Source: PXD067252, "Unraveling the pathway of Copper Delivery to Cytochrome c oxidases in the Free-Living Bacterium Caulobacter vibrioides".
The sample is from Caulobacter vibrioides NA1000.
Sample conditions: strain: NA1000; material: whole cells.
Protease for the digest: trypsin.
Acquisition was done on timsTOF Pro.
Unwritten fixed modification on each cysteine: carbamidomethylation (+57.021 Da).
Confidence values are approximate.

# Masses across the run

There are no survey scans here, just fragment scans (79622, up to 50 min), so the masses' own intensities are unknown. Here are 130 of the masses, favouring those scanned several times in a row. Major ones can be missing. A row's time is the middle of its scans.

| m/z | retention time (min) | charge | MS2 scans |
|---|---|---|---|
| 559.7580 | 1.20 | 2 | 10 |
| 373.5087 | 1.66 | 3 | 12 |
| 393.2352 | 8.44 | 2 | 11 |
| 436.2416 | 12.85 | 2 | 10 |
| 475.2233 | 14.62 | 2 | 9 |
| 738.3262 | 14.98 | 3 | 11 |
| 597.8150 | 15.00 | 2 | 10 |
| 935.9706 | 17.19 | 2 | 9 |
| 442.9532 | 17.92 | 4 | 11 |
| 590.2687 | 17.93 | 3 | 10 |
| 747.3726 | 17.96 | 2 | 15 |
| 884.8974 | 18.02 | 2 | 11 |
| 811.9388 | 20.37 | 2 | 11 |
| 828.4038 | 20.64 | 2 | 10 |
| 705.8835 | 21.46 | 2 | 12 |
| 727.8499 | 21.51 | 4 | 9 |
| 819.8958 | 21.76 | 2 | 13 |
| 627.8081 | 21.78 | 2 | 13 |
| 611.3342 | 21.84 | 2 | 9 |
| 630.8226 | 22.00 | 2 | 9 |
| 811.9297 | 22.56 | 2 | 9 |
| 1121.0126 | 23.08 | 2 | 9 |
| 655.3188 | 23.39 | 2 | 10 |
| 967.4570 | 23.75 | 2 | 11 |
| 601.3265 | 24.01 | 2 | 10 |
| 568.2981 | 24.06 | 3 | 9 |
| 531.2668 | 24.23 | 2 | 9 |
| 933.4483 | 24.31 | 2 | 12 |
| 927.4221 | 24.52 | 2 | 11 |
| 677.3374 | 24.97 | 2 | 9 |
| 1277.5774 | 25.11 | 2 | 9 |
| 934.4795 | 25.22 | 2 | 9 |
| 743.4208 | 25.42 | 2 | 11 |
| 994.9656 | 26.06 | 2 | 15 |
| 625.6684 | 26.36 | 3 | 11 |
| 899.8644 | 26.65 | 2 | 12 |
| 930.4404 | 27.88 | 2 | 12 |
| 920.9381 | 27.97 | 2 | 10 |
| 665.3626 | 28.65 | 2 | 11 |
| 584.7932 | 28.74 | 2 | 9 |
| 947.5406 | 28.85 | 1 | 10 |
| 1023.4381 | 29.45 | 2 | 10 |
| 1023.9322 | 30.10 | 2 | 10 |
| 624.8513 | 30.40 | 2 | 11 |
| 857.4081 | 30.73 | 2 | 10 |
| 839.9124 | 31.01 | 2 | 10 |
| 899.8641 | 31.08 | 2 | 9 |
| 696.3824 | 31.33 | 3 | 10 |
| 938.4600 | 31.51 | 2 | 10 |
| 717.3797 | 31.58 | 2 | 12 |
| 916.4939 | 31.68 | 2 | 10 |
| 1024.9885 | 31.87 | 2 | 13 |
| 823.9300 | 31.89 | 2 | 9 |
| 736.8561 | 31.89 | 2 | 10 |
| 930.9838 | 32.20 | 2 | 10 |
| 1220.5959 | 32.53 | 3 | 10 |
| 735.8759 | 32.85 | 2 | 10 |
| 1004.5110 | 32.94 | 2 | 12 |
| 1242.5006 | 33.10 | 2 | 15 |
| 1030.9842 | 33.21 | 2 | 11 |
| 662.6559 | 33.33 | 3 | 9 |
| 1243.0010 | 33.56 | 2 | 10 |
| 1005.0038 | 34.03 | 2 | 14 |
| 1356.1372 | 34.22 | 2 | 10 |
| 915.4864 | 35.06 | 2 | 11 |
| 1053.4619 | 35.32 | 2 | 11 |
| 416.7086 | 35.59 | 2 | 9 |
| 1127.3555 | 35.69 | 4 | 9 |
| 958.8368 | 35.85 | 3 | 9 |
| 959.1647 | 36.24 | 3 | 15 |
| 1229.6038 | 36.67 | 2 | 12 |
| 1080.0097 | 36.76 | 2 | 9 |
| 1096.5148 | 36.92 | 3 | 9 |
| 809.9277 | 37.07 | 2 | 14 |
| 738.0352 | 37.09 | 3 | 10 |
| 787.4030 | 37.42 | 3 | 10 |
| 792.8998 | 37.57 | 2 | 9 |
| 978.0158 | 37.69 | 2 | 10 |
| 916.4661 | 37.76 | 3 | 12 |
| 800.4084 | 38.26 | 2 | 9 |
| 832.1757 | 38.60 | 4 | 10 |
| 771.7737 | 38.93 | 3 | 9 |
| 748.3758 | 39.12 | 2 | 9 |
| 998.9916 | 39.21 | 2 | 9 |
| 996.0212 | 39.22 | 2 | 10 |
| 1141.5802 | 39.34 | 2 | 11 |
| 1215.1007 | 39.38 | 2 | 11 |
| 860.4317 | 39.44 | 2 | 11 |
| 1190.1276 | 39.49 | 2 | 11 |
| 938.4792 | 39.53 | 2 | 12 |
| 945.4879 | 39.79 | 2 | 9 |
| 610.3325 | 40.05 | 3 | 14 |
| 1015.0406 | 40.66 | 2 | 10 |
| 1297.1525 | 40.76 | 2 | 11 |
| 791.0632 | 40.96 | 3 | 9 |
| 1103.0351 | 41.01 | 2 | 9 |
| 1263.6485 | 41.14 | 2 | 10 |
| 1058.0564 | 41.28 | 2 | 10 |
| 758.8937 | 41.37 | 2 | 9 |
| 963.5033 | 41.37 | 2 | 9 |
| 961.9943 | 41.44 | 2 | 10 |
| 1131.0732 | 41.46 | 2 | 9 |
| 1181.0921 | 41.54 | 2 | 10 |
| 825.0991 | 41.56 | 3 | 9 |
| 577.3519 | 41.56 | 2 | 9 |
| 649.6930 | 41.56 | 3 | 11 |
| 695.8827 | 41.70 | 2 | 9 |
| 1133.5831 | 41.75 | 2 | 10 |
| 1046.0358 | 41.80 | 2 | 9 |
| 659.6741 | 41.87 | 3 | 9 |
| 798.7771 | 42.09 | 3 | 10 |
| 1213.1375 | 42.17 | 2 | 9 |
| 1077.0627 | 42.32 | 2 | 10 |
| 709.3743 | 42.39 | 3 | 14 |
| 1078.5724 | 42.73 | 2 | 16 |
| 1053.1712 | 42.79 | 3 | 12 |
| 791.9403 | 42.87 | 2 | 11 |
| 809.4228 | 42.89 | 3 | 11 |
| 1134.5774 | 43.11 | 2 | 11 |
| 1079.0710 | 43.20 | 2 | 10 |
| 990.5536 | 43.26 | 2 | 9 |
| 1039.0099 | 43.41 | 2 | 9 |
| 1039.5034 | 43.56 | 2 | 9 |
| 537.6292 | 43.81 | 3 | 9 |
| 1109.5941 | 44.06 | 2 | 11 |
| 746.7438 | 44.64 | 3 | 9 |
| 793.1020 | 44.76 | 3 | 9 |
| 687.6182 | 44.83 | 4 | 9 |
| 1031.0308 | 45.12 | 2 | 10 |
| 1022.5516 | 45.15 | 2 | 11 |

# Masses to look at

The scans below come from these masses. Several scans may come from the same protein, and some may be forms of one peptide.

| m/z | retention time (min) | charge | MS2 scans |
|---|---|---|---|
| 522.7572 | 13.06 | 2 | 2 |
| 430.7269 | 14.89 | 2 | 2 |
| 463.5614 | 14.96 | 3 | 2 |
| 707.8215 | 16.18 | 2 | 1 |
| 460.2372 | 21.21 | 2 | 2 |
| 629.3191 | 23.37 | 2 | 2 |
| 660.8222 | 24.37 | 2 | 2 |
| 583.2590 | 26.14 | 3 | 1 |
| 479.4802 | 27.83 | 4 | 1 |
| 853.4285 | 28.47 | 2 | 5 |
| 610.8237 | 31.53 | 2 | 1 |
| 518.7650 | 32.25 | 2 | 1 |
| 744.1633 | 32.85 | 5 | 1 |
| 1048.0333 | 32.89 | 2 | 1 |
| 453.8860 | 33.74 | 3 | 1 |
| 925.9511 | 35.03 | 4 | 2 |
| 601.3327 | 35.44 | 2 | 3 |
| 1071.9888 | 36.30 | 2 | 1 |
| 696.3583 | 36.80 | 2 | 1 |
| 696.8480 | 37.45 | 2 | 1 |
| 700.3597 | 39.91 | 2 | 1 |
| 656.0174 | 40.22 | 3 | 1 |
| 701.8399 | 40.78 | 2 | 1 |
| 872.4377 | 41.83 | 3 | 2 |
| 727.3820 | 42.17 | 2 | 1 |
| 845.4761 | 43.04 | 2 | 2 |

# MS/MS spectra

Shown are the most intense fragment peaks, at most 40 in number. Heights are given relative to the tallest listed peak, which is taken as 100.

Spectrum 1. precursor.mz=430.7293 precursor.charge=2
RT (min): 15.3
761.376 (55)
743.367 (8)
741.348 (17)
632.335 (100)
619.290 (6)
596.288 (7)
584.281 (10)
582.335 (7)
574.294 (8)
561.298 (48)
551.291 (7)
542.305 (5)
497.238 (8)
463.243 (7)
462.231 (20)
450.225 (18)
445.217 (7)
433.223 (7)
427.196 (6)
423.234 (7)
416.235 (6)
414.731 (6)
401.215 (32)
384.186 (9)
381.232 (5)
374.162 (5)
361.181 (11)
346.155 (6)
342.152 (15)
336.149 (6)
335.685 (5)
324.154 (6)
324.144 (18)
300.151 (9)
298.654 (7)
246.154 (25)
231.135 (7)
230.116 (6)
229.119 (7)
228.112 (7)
Top hit: VEAVTDAR (prob. 0.99)
Protein: Pirin-like protein CC_0481 (CC_0481, P58112)
Fragment annotation:
| m/z | ion |
|---|---|
| 246.15 | y2 |
| 361.18 | y3 |
| 462.23 | y4 |
| 561.30 | y5 |
| 632.34 | y6 |
| 761.38 | y7 |
| 229.12 | b2 |
| 300.15 | b3 |
| 743.37 | y7-H2O |

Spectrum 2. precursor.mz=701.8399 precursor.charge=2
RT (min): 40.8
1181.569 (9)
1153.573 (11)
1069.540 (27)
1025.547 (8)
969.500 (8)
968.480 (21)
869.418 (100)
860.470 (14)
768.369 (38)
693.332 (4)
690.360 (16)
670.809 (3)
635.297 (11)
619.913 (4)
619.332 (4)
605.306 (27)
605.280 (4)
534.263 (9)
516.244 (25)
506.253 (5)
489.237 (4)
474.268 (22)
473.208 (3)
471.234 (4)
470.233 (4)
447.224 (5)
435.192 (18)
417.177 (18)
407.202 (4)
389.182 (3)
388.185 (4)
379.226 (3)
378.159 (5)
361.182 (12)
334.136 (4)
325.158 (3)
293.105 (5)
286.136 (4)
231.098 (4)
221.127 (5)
Top hit: GFETVTYMLEGR (prob. 0.99)
Protein: Pirin-like protein CC_0481 (CC_0481, P58112)
Fragment annotation:
| m/z | ion |
|---|---|
| 361.18 | y3 |
| 474.27 | y4 |
| 605.31 | y5 |
| 768.37 | y6 |
| 869.42 | y7 |
| 968.48 | y8 |
| 1069.54 | y9 |
| 334.14 | b3 |
| 435.19 | b4 |
| 534.26 | b5 |
| 635.30 | b6 |
| 1181.57 | y10-NH3 |
| 417.18 | b4-H2O |
| 516.24 | b5-H2O |
| 693.33 | p-NH3²⁺ |
| 231.10 | int. ET |

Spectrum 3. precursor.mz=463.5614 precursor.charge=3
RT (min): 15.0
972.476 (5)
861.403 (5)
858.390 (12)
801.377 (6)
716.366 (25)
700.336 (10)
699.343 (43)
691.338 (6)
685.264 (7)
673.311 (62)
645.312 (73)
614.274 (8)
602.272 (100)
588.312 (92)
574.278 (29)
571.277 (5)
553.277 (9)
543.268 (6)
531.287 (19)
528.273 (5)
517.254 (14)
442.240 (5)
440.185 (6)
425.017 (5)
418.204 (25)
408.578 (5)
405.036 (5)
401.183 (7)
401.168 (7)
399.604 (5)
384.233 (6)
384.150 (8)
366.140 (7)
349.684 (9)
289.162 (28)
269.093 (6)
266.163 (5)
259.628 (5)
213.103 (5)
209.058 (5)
Top hit: VRECGAQGLENR (prob. 0.99)
Protein: Beta/gamma crystallin family protein (CCNA_01076, A0A0H3C6F3)
Fragment annotation:
| m/z | ion |
|---|---|
| 289.16 | y2 |
| 418.20 | y3 |
| 531.29 | y4 |
| 588.31 | y5 |
| 716.37 | y6 |
| 645.31 | y11²⁺ |
| 602.27 | b5 |
| 673.31 | b6 |
| 801.38 | b7 |
| 401.18 | b7²⁺ |
| 858.39 | b8 |
| 571.28 | y5-NH3 |
| 699.34 | y6-NH3 |
| 349.68 | y6-H2O²⁺ |
| 574.28 | a5 |

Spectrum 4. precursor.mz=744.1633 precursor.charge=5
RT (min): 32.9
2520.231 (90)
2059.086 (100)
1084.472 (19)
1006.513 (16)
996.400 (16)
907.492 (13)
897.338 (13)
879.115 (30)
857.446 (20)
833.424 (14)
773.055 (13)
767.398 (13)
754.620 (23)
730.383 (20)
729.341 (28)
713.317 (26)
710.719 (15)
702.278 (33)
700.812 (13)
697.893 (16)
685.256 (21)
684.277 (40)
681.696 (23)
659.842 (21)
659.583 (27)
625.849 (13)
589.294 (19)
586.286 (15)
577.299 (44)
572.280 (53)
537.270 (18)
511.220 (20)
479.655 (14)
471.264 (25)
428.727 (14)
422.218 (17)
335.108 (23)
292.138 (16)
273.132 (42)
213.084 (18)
Top hit: NWNDTAPDVAIGM[Oxidation]EGAPGHQASSLKPDGALKPQGDR (prob. 0.90)
Protein: Phosphoesterase (CCNA_01190, A0A0H3C7I9)
Fragment annotation:
| m/z | ion |
|---|---|
| 572.28 | y5 |
| 471.26 | y9²⁺ |
| 577.30 | y11²⁺ |
| 697.89 | y13²⁺ |
| 2059.09 | y20 |
| 2520.23 | y25 |
| 702.28 | b6 |
| 1084.47 | b10 |
| 684.28 | b6-H2O |
| 685.26 | b6-NH3 |
| 897.34 | b8-NH3 |
| 996.40 | b9-NH3 |
| 273.13 | a2 |

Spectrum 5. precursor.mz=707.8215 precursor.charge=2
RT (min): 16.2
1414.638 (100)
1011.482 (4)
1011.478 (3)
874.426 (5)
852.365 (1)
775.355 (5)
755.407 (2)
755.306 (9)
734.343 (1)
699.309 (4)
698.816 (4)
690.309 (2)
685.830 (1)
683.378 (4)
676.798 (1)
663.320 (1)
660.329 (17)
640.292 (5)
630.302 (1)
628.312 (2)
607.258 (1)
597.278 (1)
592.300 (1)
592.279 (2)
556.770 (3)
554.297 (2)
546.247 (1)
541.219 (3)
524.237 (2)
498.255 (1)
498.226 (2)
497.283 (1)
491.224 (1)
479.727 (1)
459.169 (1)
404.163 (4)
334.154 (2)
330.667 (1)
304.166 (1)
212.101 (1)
Top hit: CAATHVDPTSAER (prob. 0.99)
Protein: Molybdenum cofactor sulfurase related protein (CCNA_00915, A0A0H3C6N0)
Fragment annotation:
| m/z | ion |
|---|---|
| 304.17 | y2 |
| 660.33 | y6 |
| 330.67 | y6²⁺ |
| 775.36 | y7 |
| 874.43 | y8 |
| 1011.48 | y9 |
| 556.77 | y10²⁺ |
| 592.28 | y11²⁺ |
| 404.16 | b4 |
| 541.22 | b5 |
| 640.29 | b6 |
| 755.31 | b7 |
| 852.37 | b8 |
| 546.25 | y5-NH3 |
| 698.82 | p-H2O²⁺ |
| 699.31 | p-NH3²⁺ |
| 1414.64 | p |

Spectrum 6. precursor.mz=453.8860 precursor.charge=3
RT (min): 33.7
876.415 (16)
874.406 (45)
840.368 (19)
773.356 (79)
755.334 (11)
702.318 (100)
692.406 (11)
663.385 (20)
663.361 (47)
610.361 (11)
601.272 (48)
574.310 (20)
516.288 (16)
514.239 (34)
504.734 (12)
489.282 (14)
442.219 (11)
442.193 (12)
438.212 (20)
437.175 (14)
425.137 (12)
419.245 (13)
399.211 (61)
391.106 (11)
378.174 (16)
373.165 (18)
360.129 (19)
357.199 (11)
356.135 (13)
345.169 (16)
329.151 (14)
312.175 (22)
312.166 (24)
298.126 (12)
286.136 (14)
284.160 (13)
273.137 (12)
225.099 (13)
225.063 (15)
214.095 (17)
Top hit: WWITATSDSHR (prob. 0.99)
Protein: Phosphoesterase (CCNA_01190, A0A0H3C7I9)
Fragment annotation:
| m/z | ion |
|---|---|
| 312.18 | y2 |
| 399.21 | y3 |
| 514.24 | y4 |
| 601.27 | y5 |
| 702.32 | y6 |
| 773.36 | y7 |
| 874.41 | y8 |
| 373.17 | b2 |
| 378.17 | y7-H2O²⁺ |
| 345.17 | a2 |
| 225.10 | int. SH |

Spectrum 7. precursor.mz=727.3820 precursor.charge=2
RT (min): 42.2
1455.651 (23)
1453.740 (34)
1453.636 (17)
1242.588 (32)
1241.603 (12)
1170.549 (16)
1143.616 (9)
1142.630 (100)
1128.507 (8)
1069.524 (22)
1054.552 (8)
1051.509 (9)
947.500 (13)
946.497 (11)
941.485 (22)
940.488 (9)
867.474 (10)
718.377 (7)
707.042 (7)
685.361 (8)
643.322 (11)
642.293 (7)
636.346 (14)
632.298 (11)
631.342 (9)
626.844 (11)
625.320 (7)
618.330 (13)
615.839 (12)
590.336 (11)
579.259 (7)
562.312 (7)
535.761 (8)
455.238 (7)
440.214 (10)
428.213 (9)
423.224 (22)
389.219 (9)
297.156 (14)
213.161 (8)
Top hit: IVATEEFGALFEK (prob. 0.99)
Protein: Major facilitator superfamily transporter (CCNA_01852, A0A0H3CAG5)
Fragment annotation:
| m/z | ion |
|---|---|
| 423.22 | y3 |
| 940.49 | y8 |
| 1069.52 | y9 |
| 1170.55 | y10 |
| 1241.60 | y11 |
| 213.16 | b2 |
| 643.32 | b6 |
| 1051.51 | y9-H2O |
| 625.32 | b6-H2O |
| 718.38 | p-H2O²⁺ |
| 389.22 | int. FGAL |

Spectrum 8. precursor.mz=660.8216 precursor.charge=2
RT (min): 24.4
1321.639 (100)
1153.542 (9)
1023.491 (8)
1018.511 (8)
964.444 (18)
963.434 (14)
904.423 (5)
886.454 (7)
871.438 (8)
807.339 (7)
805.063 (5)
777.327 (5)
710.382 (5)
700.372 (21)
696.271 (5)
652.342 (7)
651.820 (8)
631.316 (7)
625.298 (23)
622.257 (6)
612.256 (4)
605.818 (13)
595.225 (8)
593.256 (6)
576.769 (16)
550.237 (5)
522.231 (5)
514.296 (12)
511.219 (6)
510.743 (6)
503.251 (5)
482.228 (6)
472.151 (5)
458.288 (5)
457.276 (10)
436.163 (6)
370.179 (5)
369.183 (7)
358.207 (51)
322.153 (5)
Top hit: APEADHWGVPGGK (prob. 0.99)
Protein: Phosphohydrolase, MutT/nudix family (CCNA_01623, A0A0H3C727)
Fragment annotation:
| m/z | ion |
|---|---|
| 358.21 | y4 |
| 457.28 | y5 |
| 514.30 | y6 |
| 700.37 | y7 |
| 1023.49 | y10 |
| 576.77 | y11²⁺ |
| 625.30 | y12²⁺ |
| 369.18 | b4 |
| 807.34 | b7 |
| 963.43 | b9 |
| 482.23 | b9²⁺ |
| 503.25 | y10-H2O²⁺ |
| 651.82 | p-H2O²⁺ |

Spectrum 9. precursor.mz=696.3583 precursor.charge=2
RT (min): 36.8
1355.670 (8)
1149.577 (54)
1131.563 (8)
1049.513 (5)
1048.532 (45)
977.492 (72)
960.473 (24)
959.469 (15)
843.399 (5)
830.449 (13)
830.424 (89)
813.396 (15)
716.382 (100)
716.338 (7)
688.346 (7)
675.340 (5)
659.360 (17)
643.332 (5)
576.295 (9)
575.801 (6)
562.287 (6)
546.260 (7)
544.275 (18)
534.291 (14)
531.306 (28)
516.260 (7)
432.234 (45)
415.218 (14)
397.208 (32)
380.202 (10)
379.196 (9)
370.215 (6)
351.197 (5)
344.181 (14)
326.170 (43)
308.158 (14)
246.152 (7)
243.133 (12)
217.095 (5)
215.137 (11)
Top hit: EITAFNGQVWAR (prob. 0.99)
Protein: Beta/gamma crystallin family protein (CCNA_01076, A0A0H3C6F3)
Fragment annotation:
| m/z | ion |
|---|---|
| 246.15 | y2 |
| 432.23 | y3 |
| 531.31 | y4 |
| 659.36 | y5 |
| 716.38 | y6 |
| 830.42 | y7 |
| 977.49 | y8 |
| 1048.53 | y9 |
| 1149.58 | y10 |
| 243.13 | b2 |
| 344.18 | b3 |
| 415.22 | b4 |
| 562.29 | b5 |
| 960.47 | b9 |
| 813.40 | y7-NH3 |
| 516.26 | y9-NH3²⁺ |
| 1131.56 | y10-H2O |
| 326.17 | b3-H2O |
| 397.21 | b4-H2O |
| 544.28 | b5-H2O |
| 843.40 | b8-H2O |
| 215.14 | a2 |
| 534.29 | a5 |

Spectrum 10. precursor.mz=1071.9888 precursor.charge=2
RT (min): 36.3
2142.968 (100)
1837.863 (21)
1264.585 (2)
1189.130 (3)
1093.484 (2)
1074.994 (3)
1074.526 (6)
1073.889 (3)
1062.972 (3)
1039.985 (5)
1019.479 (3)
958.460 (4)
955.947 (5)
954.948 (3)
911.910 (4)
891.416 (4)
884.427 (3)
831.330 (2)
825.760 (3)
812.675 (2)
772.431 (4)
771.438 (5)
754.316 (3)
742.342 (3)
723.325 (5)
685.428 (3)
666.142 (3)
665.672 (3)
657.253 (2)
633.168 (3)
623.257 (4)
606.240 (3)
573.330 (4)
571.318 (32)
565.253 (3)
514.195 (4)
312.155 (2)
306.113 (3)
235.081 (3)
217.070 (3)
Top hit: M[Oxidation]SAPGYQEFETDSIPVEAR (prob. 0.90)
Protein: Pirin-like protein CC_0481 (CC_0481, P58112)
Fragment annotation:
| m/z | ion |
|---|---|
| 571.32 | y5 |
| 771.44 | y7 |
| 1837.86 | y16 |
| 954.95 | y17²⁺ |
| 306.11 | b3 |
| 623.26 | b6 |
| 1039.99 | p-CH4SO²⁺ |
| 1062.97 | p-H2O²⁺ |
| 2142.97 | p |

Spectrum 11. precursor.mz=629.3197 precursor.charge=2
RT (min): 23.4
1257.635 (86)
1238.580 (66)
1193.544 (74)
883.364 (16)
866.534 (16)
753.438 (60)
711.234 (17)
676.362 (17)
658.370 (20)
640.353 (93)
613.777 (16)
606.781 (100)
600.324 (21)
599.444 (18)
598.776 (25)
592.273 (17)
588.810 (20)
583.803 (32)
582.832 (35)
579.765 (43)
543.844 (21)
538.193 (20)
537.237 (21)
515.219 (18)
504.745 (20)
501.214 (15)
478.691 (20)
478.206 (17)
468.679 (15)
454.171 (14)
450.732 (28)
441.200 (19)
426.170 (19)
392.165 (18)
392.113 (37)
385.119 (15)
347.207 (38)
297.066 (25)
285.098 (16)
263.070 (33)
Top hit: M[Oxidation]DEIIHQSLR (prob. 0.90)
Protein: MarR/EmrR family transcriptional regulator (CCNA_00924, A0A0H3C5Y3)
Fragment annotation:
| m/z | ion |
|---|---|
| 640.35 | y5 |
| 753.44 | y6 |
| 263.07 | b2 |
| 392.11 | b3 |
| 441.20 | b4-CH4SO |
| 1257.64 | p |

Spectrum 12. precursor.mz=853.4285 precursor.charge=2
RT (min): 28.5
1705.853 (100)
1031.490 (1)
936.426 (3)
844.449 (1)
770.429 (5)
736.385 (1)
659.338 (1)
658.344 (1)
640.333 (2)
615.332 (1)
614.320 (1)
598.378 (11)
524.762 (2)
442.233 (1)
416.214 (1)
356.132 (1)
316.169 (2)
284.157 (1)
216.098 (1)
Top hit: AEKIRYYDEPFFK (prob. 0.25)
Protein: Conjugal transfer protein TraG (B7Z12_21475, A0A258CQ33), if the peptide is right
Fragment annotation:
| m/z | ion |
|---|---|
| 598.38 | b5 |
| 1705.85 | p |

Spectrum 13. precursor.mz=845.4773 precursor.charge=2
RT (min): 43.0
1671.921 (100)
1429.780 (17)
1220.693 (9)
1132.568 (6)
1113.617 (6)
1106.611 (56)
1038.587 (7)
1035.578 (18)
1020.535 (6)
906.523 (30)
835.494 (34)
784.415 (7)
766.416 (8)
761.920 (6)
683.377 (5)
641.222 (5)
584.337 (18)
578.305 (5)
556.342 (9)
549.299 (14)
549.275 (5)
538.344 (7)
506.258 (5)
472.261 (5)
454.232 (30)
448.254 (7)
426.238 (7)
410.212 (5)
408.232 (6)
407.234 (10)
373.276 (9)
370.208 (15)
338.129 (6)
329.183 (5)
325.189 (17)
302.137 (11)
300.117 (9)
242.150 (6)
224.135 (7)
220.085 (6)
Top hit: QLQTLAEAGYIELIK (prob. 0.99)
Protein: MarR/EmrR family transcriptional regulator (CCNA_00924, A0A0H3C5Y3)
Fragment annotation:
| m/z | ion |
|---|---|
| 373.28 | y3 |
| 835.49 | y7 |
| 906.52 | y8 |
| 1035.58 | y9 |
| 1106.61 | y10 |
| 242.15 | b2 |
| 370.21 | b3 |
| 584.34 | b5 |
| 784.42 | b7 |
| 224.14 | b2-H2O |
| 454.23 | b4-NH3 |
| 766.42 | b7-H2O |
| 556.34 | a5 |

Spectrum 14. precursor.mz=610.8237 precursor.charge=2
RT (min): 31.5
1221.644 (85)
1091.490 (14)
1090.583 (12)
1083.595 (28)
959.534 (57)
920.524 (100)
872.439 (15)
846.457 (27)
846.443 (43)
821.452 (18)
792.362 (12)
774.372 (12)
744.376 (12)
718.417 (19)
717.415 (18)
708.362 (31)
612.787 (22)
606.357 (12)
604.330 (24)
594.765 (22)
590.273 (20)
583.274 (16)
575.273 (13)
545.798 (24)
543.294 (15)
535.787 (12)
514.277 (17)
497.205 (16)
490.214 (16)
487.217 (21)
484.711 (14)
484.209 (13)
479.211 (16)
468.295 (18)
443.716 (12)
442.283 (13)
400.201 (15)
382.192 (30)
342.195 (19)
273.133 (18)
Top hit: HYVLIDYAAR (prob. 0.90)
Protein: ADP-ribose pyrophosphatase, nudix family (CCNA_03493, A0A0H3CCE5)
Fragment annotation:
| m/z | ion |
|---|---|
| 708.36 | y6 |
| 821.45 | y7 |
| 920.52 | y8 |
| 1083.60 | y9 |
| 400.20 | b3 |
| 382.19 | b3-H2O |
| 273.13 | a2 |
Apparently also in the isolation window: MMIELDDKVK, charge 2, m/z 611.32; its peaks: y5 604.33, y6 717.42, y7 846.46, y9 1090.58

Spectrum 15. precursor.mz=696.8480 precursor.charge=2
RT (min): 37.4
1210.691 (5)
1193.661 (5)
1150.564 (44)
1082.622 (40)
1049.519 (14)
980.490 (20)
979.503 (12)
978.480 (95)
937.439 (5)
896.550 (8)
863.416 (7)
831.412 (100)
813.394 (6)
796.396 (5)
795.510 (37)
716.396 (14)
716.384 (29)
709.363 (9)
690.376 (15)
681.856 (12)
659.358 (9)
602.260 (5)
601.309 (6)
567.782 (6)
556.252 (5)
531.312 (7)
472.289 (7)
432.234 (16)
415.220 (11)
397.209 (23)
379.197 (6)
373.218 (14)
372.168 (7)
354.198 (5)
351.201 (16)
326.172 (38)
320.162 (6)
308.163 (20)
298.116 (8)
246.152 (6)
Compared with scan 9, this peptide measures about 0.98 Da heavier. Shared peaks include scan 9's b4, y2, y3, y4, y5 and y6. Moved by the same mass: scan 9's y7 to 831.41, y8 to 978.48, y9 to 1049.52, y10 to 1150.56.
Top hit: EITAFN[Deamidated]GQVWAR (prob. 0.99)
Protein: Beta/gamma crystallin family protein (CCNA_01076, A0A0H3C6F3)
Fragment annotation:
| m/z | ion |
|---|---|
| 246.15 | y2 |
| 432.23 | y3 |
| 531.31 | y4 |
| 659.36 | y5 |
| 716.38 | y6 |
| 831.41 | y7 |
| 978.48 | y8 |
| 1049.52 | y9 |
| 1150.56 | y10 |
| 415.22 | b4 |
| 326.17 | b3-H2O |
| 397.21 | b4-H2O |
| 320.16 | int. TAF |

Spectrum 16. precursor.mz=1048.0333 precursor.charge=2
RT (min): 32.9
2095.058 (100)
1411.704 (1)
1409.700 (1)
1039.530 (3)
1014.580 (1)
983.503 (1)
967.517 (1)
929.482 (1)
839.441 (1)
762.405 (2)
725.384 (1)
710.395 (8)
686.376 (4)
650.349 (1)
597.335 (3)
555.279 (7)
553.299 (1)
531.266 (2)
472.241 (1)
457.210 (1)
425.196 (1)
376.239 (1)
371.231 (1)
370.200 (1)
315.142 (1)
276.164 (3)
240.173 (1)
Top hit: VSDVATIGWAQQEPTHVTR (prob. 0.90)
Protein: Cation/multidrug efflux pump acrB5 (acrB5, A0A0H3CCP7)
Fragment annotation:
| m/z | ion |
|---|---|
| 276.16 | y2 |
| 710.40 | y6 |
| 839.44 | y7 |
| 1409.70 | y12 |
| 472.24 | b5 |
| 686.38 | b7 |
| 929.48 | b9 |
| 555.28 | b6-H2O |
| 725.38 | b8-H2O |
| 1039.53 | p-NH3²⁺ |
| 2095.06 | p |

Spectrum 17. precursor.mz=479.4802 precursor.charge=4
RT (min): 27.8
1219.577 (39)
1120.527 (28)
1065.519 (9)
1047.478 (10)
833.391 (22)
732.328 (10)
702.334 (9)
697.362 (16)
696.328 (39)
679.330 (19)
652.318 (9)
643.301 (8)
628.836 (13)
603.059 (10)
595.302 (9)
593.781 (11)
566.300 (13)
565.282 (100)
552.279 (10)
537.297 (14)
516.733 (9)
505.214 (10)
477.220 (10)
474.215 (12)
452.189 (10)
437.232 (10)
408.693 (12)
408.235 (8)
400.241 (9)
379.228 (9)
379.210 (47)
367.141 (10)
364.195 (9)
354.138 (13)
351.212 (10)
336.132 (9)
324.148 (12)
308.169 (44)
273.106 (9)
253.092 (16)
Top hit: HGLAWMVATDHGGPNHSK (prob. 0.90)
Protein: Phosphoesterase (CCNA_01190, A0A0H3C7I9)
Fragment annotation:
| m/z | ion |
|---|---|
| 833.39 | y8 |
| 1120.53 | y11 |
| 308.17 | b3 |
| 379.21 | b4 |
| 565.28 | b5 |
| 696.33 | b6 |
| 1219.58 | b11 |
| 408.69 | y8-NH3²⁺ |
| 516.73 | y10-NH3²⁺ |
| 351.21 | a4 |
| 537.30 | a5 |
| 253.09 | int. DH |
| 336.13 | int. TDH-H2O |
| 354.14 | int. TDH |

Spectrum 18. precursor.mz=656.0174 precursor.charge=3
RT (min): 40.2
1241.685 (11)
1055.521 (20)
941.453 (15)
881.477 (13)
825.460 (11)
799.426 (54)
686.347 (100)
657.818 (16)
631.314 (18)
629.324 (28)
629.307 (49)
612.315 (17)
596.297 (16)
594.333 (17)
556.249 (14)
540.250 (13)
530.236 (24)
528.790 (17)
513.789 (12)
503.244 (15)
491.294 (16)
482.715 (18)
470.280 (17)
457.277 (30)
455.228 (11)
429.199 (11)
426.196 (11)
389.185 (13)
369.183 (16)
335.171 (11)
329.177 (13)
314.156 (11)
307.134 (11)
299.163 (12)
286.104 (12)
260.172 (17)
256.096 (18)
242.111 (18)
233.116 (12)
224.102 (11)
Top hit: VCGGGVVPGSALLIGGDPGVGK (prob. 0.90)
Protein: DNA repair protein RadA (radA, A0A0H3C7A4)
Fragment annotation:
| m/z | ion |
|---|---|
| 457.28 | y5 |
| 629.32 | y7 |
| 686.35 | y8 |
| 799.43 | y9 |
| 825.46 | y19²⁺ |
| 530.24 | b6 |
| 629.31 | b7 |
| 941.45 | b11 |
| 224.10 | int. PGS-H2O |
| 242.11 | int. PGS |

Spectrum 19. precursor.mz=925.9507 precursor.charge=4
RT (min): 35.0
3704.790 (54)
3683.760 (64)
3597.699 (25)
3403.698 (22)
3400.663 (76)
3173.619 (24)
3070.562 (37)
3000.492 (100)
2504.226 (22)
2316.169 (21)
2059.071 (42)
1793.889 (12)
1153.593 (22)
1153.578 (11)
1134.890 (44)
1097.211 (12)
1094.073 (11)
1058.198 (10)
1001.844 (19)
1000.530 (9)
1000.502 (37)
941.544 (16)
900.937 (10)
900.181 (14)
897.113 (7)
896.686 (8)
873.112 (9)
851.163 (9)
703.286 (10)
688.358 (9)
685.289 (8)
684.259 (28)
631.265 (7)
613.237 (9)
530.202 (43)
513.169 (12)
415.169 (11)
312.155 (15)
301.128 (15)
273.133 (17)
Top hit: NWNDTAPDVAIGMEGAPGHQASSLKPDGALKPQGDR (prob. 0.90)
Protein: Phosphoesterase (CCNA_01190, A0A0H3C7I9)
Fragment annotation:
| m/z | ion |
|---|---|
| 1153.59 | y11 |
| 2059.07 | y20 |
| 1094.07 | y22²⁺ |
| 2316.17 | y23 |
| 2504.23 | y25 |
| 873.11 | y26³⁺ |
| 1000.50 | y30³⁺ |
| 3070.56 | y31 |
| 3400.66 | y34 |
| 1793.89 | y35²⁺ |
| 301.13 | b2 |
| 415.17 | b3 |
| 530.20 | b4 |
| 513.17 | b4-NH3 |
| 613.24 | b5-H2O |
| 273.13 | a2 |
| 312.16 | int. PDV |

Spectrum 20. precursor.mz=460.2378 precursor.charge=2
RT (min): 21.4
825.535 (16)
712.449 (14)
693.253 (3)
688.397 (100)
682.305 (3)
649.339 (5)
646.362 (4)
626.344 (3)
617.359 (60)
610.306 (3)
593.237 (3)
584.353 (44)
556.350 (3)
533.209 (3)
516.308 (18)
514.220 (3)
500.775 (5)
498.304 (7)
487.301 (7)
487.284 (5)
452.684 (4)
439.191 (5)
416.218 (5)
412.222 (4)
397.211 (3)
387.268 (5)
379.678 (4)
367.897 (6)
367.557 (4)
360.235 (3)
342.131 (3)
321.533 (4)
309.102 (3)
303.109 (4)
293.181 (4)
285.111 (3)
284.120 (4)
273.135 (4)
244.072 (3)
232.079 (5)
Top hit: ACATELVR (prob. 0.99)
Protein: DNA repair protein RadA (radA, A0A0H3C7A4)
Fragment annotation:
| m/z | ion |
|---|---|
| 387.27 | y3 |
| 516.31 | y4 |
| 617.36 | y5 |
| 688.40 | y6 |
| 232.08 | b2 |
| 303.11 | b3 |
| 533.21 | b5 |
| 498.30 | y4-H2O |

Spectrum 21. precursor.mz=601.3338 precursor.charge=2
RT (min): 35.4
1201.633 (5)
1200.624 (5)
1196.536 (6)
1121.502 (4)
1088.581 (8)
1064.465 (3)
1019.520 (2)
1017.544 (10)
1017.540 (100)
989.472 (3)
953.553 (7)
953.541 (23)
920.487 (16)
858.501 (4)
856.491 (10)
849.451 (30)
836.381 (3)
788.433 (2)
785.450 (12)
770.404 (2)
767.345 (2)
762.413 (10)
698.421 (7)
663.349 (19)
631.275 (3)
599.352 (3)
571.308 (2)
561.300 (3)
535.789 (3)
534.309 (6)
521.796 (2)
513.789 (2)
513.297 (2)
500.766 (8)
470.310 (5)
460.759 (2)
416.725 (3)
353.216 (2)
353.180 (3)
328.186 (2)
Top hit: LAPASVEM[Oxidation]VLR (prob. 0.99)
Protein: Uncharacterized protein (CCNA_02395, A0A0H3C9P1)
Fragment annotation:
| m/z | ion |
|---|---|
| 534.31 | y4 |
| 663.35 | y5 |
| 762.41 | y6 |
| 849.45 | y7 |
| 920.49 | y8 |
| 1017.54 | y9 |
| 1088.58 | y10 |
| 353.22 | b4 |
| 470.31 | y4-CH4SO |
| 599.35 | y5-CH4SO |
| 698.42 | y6-CH4SO |
| 785.45 | y7-CH4SO |
| 856.49 | y8-CH4SO |
| 953.54 | y9-CH4SO |
| 500.77 | y9-NH3²⁺ |
| 535.79 | y10-H2O²⁺ |
| 631.28 | int. PASVEM[Oxidation] |

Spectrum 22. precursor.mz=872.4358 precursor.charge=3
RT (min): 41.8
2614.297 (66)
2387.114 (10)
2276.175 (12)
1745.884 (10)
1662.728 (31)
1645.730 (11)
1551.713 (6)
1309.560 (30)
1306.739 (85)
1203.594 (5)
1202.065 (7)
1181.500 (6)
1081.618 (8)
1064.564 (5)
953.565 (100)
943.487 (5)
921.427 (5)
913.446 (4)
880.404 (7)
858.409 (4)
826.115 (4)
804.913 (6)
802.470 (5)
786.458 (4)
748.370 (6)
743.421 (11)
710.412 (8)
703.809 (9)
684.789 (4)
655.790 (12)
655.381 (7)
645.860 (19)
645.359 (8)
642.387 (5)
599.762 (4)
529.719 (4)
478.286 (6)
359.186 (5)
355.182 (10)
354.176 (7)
Top hit: VLDWDHNWDQPQQPLTVLADPK (prob. 0.90)
Protein: Glucosylceramidase (CCNA_01833, A0A0H3C8X1)
Fragment annotation:
| m/z | ion |
|---|---|
| 359.19 | y3 |
| 642.39 | y6 |
| 743.42 | y7 |
| 953.57 | y9 |
| 1081.62 | y10 |
| 1306.74 | y12 |
| 1202.07 | y20²⁺ |
| 880.40 | b7 |
| 1181.50 | b9 |
| 1309.56 | b10 |
| 703.81 | b11²⁺ |
| 1662.73 | b13 |
| 645.36 | y12-NH3²⁺ |
| 1645.73 | b13-NH3 |
| 354.18 | int. QPQ |

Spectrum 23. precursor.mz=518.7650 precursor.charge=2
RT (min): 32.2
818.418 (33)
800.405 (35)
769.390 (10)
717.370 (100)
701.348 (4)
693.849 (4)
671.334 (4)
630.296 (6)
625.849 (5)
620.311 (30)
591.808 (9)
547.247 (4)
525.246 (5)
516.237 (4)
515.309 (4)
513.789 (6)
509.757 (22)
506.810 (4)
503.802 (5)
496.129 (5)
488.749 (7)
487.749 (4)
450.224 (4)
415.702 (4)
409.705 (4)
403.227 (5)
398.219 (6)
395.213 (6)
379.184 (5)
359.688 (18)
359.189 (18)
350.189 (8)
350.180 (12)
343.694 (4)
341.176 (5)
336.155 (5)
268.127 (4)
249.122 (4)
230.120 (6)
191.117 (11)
Top hit: AFTPTSWAR (prob. 0.90)
Protein: Phosphoesterase (CCNA_01190, A0A0H3C7I9)
Fragment annotation:
| m/z | ion |
|---|---|
| 620.31 | y5 |
| 717.37 | y6 |
| 359.19 | y6²⁺ |
| 818.42 | y7 |
| 350.18 | y6-H2O²⁺ |
| 800.41 | y7-H2O |
| 191.12 | a2 |
| 509.76 | p-H2O²⁺ |
| 249.12 | int. FT |

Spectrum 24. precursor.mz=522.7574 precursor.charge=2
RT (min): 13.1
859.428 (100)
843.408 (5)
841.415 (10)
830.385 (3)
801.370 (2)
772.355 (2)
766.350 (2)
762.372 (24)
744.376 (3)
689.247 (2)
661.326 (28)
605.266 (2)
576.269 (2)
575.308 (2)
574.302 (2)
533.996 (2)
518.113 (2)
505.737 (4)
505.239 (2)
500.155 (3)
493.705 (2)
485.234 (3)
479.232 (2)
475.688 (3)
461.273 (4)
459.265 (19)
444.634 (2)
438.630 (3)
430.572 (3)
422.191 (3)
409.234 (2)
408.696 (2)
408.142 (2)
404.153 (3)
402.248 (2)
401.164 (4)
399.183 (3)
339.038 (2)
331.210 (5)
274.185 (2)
Top hit: GQPTSDGAGVR (prob. 0.99)
Protein: Pirin-like protein CC_0481 (CC_0481, P58112)
Fragment annotation:
| m/z | ion |
|---|---|
| 274.19 | y2 |
| 331.21 | y3 |
| 402.25 | y4 |
| 459.27 | y5 |
| 574.30 | y6 |
| 661.33 | y7 |
| 762.37 | y8 |
| 859.43 | y9 |
| 744.38 | y8-H2O |
| 841.42 | y9-H2O |
| 485.23 | y10-H2O²⁺ |
| 401.16 | int. PTSD |

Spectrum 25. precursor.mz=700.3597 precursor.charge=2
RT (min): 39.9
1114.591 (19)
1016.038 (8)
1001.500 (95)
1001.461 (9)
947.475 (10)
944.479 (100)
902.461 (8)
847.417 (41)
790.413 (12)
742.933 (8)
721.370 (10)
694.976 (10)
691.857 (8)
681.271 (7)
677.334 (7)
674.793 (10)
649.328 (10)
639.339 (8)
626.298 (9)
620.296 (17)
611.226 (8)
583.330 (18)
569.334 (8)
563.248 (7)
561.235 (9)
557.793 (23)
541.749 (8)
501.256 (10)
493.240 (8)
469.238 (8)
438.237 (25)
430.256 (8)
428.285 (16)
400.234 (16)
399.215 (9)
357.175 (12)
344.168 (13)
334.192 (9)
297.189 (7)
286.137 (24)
Top hit: EGVIGPGGIQWMR (prob. 0.99)
Protein: Pirin-like protein CC_0481 (CC_0481, P58112)
Fragment annotation:
| m/z | ion |
|---|---|
| 620.30 | y4 |
| 790.41 | y6 |
| 847.42 | y7 |
| 944.48 | y8 |
| 1001.50 | y9 |
| 501.26 | y9²⁺ |
| 1114.59 | y10 |
| 557.79 | y10²⁺ |
| 286.14 | b3 |
| 438.24 | b5-H2O |
| 649.33 | b8-H2O |
| 691.86 | p-NH3²⁺ |

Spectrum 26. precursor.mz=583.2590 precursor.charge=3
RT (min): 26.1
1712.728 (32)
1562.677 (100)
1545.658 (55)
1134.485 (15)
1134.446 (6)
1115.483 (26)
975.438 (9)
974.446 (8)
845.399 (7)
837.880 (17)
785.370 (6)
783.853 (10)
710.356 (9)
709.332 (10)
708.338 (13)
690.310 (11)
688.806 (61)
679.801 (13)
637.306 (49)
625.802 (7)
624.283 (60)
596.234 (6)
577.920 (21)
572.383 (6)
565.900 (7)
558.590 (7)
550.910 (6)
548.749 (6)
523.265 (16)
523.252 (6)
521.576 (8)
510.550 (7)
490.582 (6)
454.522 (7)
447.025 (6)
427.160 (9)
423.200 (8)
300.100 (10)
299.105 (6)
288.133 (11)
Top hit: GQWEICEHANYQGR (prob. 0.99)
Protein: Beta/gamma crystallin family protein (CCNA_01076, A0A0H3C6F3)
Fragment annotation:
| m/z | ion |
|---|---|
| 523.27 | y4 |
| 637.31 | y5 |
| 708.34 | y6 |
| 845.40 | y7 |
| 423.20 | y7²⁺ |
| 974.45 | y8 |
| 1134.49 | y9 |
| 624.28 | y10²⁺ |
| 688.81 | y11²⁺ |
| 1562.68 | y12 |
| 679.80 | y11-H2O²⁺ |
| 1545.66 | y12-NH3 |

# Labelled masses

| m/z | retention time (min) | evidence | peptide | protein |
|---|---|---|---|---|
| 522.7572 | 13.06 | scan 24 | GQPTSDGAGVR | CC_0481 |
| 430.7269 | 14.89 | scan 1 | VEAVTDAR | CC_0481 |
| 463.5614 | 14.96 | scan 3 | VRECGAQGLENR | Beta/gamma crystallin family protein (A0A0H3C6F3) |
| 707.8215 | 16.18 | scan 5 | CAATHVDPTSAER | Molybdenum cofactor sulfurase related protein (A0A0H3C6N0) |
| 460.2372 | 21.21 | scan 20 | ACATELVR | radA |
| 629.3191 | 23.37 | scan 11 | M[Oxidation]DEIIHQSLR | MarR/EmrR family transcriptional regulator (A0A0H3C5Y3) |
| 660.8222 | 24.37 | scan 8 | APEADHWGVPGGK | Phosphohydrolase, MutT/nudix family (A0A0H3C727) |
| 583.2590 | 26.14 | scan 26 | GQWEICEHANYQGR | Beta/gamma crystallin family protein (A0A0H3C6F3) |
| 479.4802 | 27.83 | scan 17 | HGLAWMVATDHGGPNHSK | Phosphoesterase (A0A0H3C7I9) |
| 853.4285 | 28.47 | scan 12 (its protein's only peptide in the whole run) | AEKIRYYDEPFFK (only a guess) | Conjugal transfer protein TraG (A0A258CQ33), if the peptide is right (rests on one peptide) |
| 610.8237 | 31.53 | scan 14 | HYVLIDYAAR | ADP-ribose pyrophosphatase, nudix family (A0A0H3CCE5) |
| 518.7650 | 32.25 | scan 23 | AFTPTSWAR | Phosphoesterase (A0A0H3C7I9) |
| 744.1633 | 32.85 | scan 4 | NWNDTAPDVAIGM[Oxidation]EGAPGHQASSLKPDGALKPQGDR | Phosphoesterase (A0A0H3C7I9) |
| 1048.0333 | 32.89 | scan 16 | VSDVATIGWAQQEPTHVTR | acrB5 |
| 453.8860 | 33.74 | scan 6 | WWITATSDSHR | Phosphoesterase (A0A0H3C7I9) |
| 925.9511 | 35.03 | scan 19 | NWNDTAPDVAIGMEGAPGHQASSLKPDGALKPQGDR | Phosphoesterase (A0A0H3C7I9) |
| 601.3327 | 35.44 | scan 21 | LAPASVEM[Oxidation]VLR | Uncharacterized protein (A0A0H3C9P1) |
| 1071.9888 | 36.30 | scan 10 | M[Oxidation]SAPGYQEFETDSIPVEAR | CC_0481 |
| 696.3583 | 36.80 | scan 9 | EITAFNGQVWAR | Beta/gamma crystallin family protein (A0A0H3C6F3) |
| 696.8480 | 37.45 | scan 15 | EITAFN[Deamidated]GQVWAR | Beta/gamma crystallin family protein (A0A0H3C6F3) |
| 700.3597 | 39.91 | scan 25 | EGVIGPGGIQWMR | CC_0481 |
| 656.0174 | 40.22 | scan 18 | VCGGGVVPGSALLIGGDPGVGK | radA |
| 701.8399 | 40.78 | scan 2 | GFETVTYMLEGR | CC_0481 |
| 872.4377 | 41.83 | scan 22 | VLDWDHNWDQPQQPLTVLADPK | Glucosylceramidase (A0A0H3C8X1) |
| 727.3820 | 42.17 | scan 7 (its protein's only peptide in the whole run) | IVATEEFGALFEK | Major facilitator superfamily transporter (A0A0H3CAG5) (rests on one peptide) |
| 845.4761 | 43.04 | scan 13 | QLQTLAEAGYIELIK | MarR/EmrR family transcriptional regulator (A0A0H3C5Y3) |

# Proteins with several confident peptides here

- Scans 1, 2, 10, 24 and 25: 5 peptides of Pirin-like protein CC_0481 (CC_0481, P58112). These scans cover residues 12-22, 63-74, 84-96, 129-147 and 230-237 of its 276 residues.
- Scans 3, 9, 15 and 26: 3 peptides of Beta/gamma crystallin family protein (CCNA_01076, A0A0H3C6F3). These scans cover residues 49-60, 75-86 and 164-177 of its 203 residues.
- Scans 4, 6, 17, 19 and 23: 4 peptides of Phosphoesterase (CCNA_01190, A0A0H3C7I9). These scans cover residues 106-123, 239-274, 307-317 and 441-449 of its 509 residues.
- Scans 11 and 13: 2 peptides of MarR/EmrR family transcriptional regulator (CCNA_00924, A0A0H3C5Y3). These scans cover residues 1-10 and 44-58 of its 92 residues.
- Scans 18 and 20: 2 peptides of DNA repair protein RadA (radA, A0A0H3C7A4). These scans cover residues 81-102 and 194-201 of its 460 residues.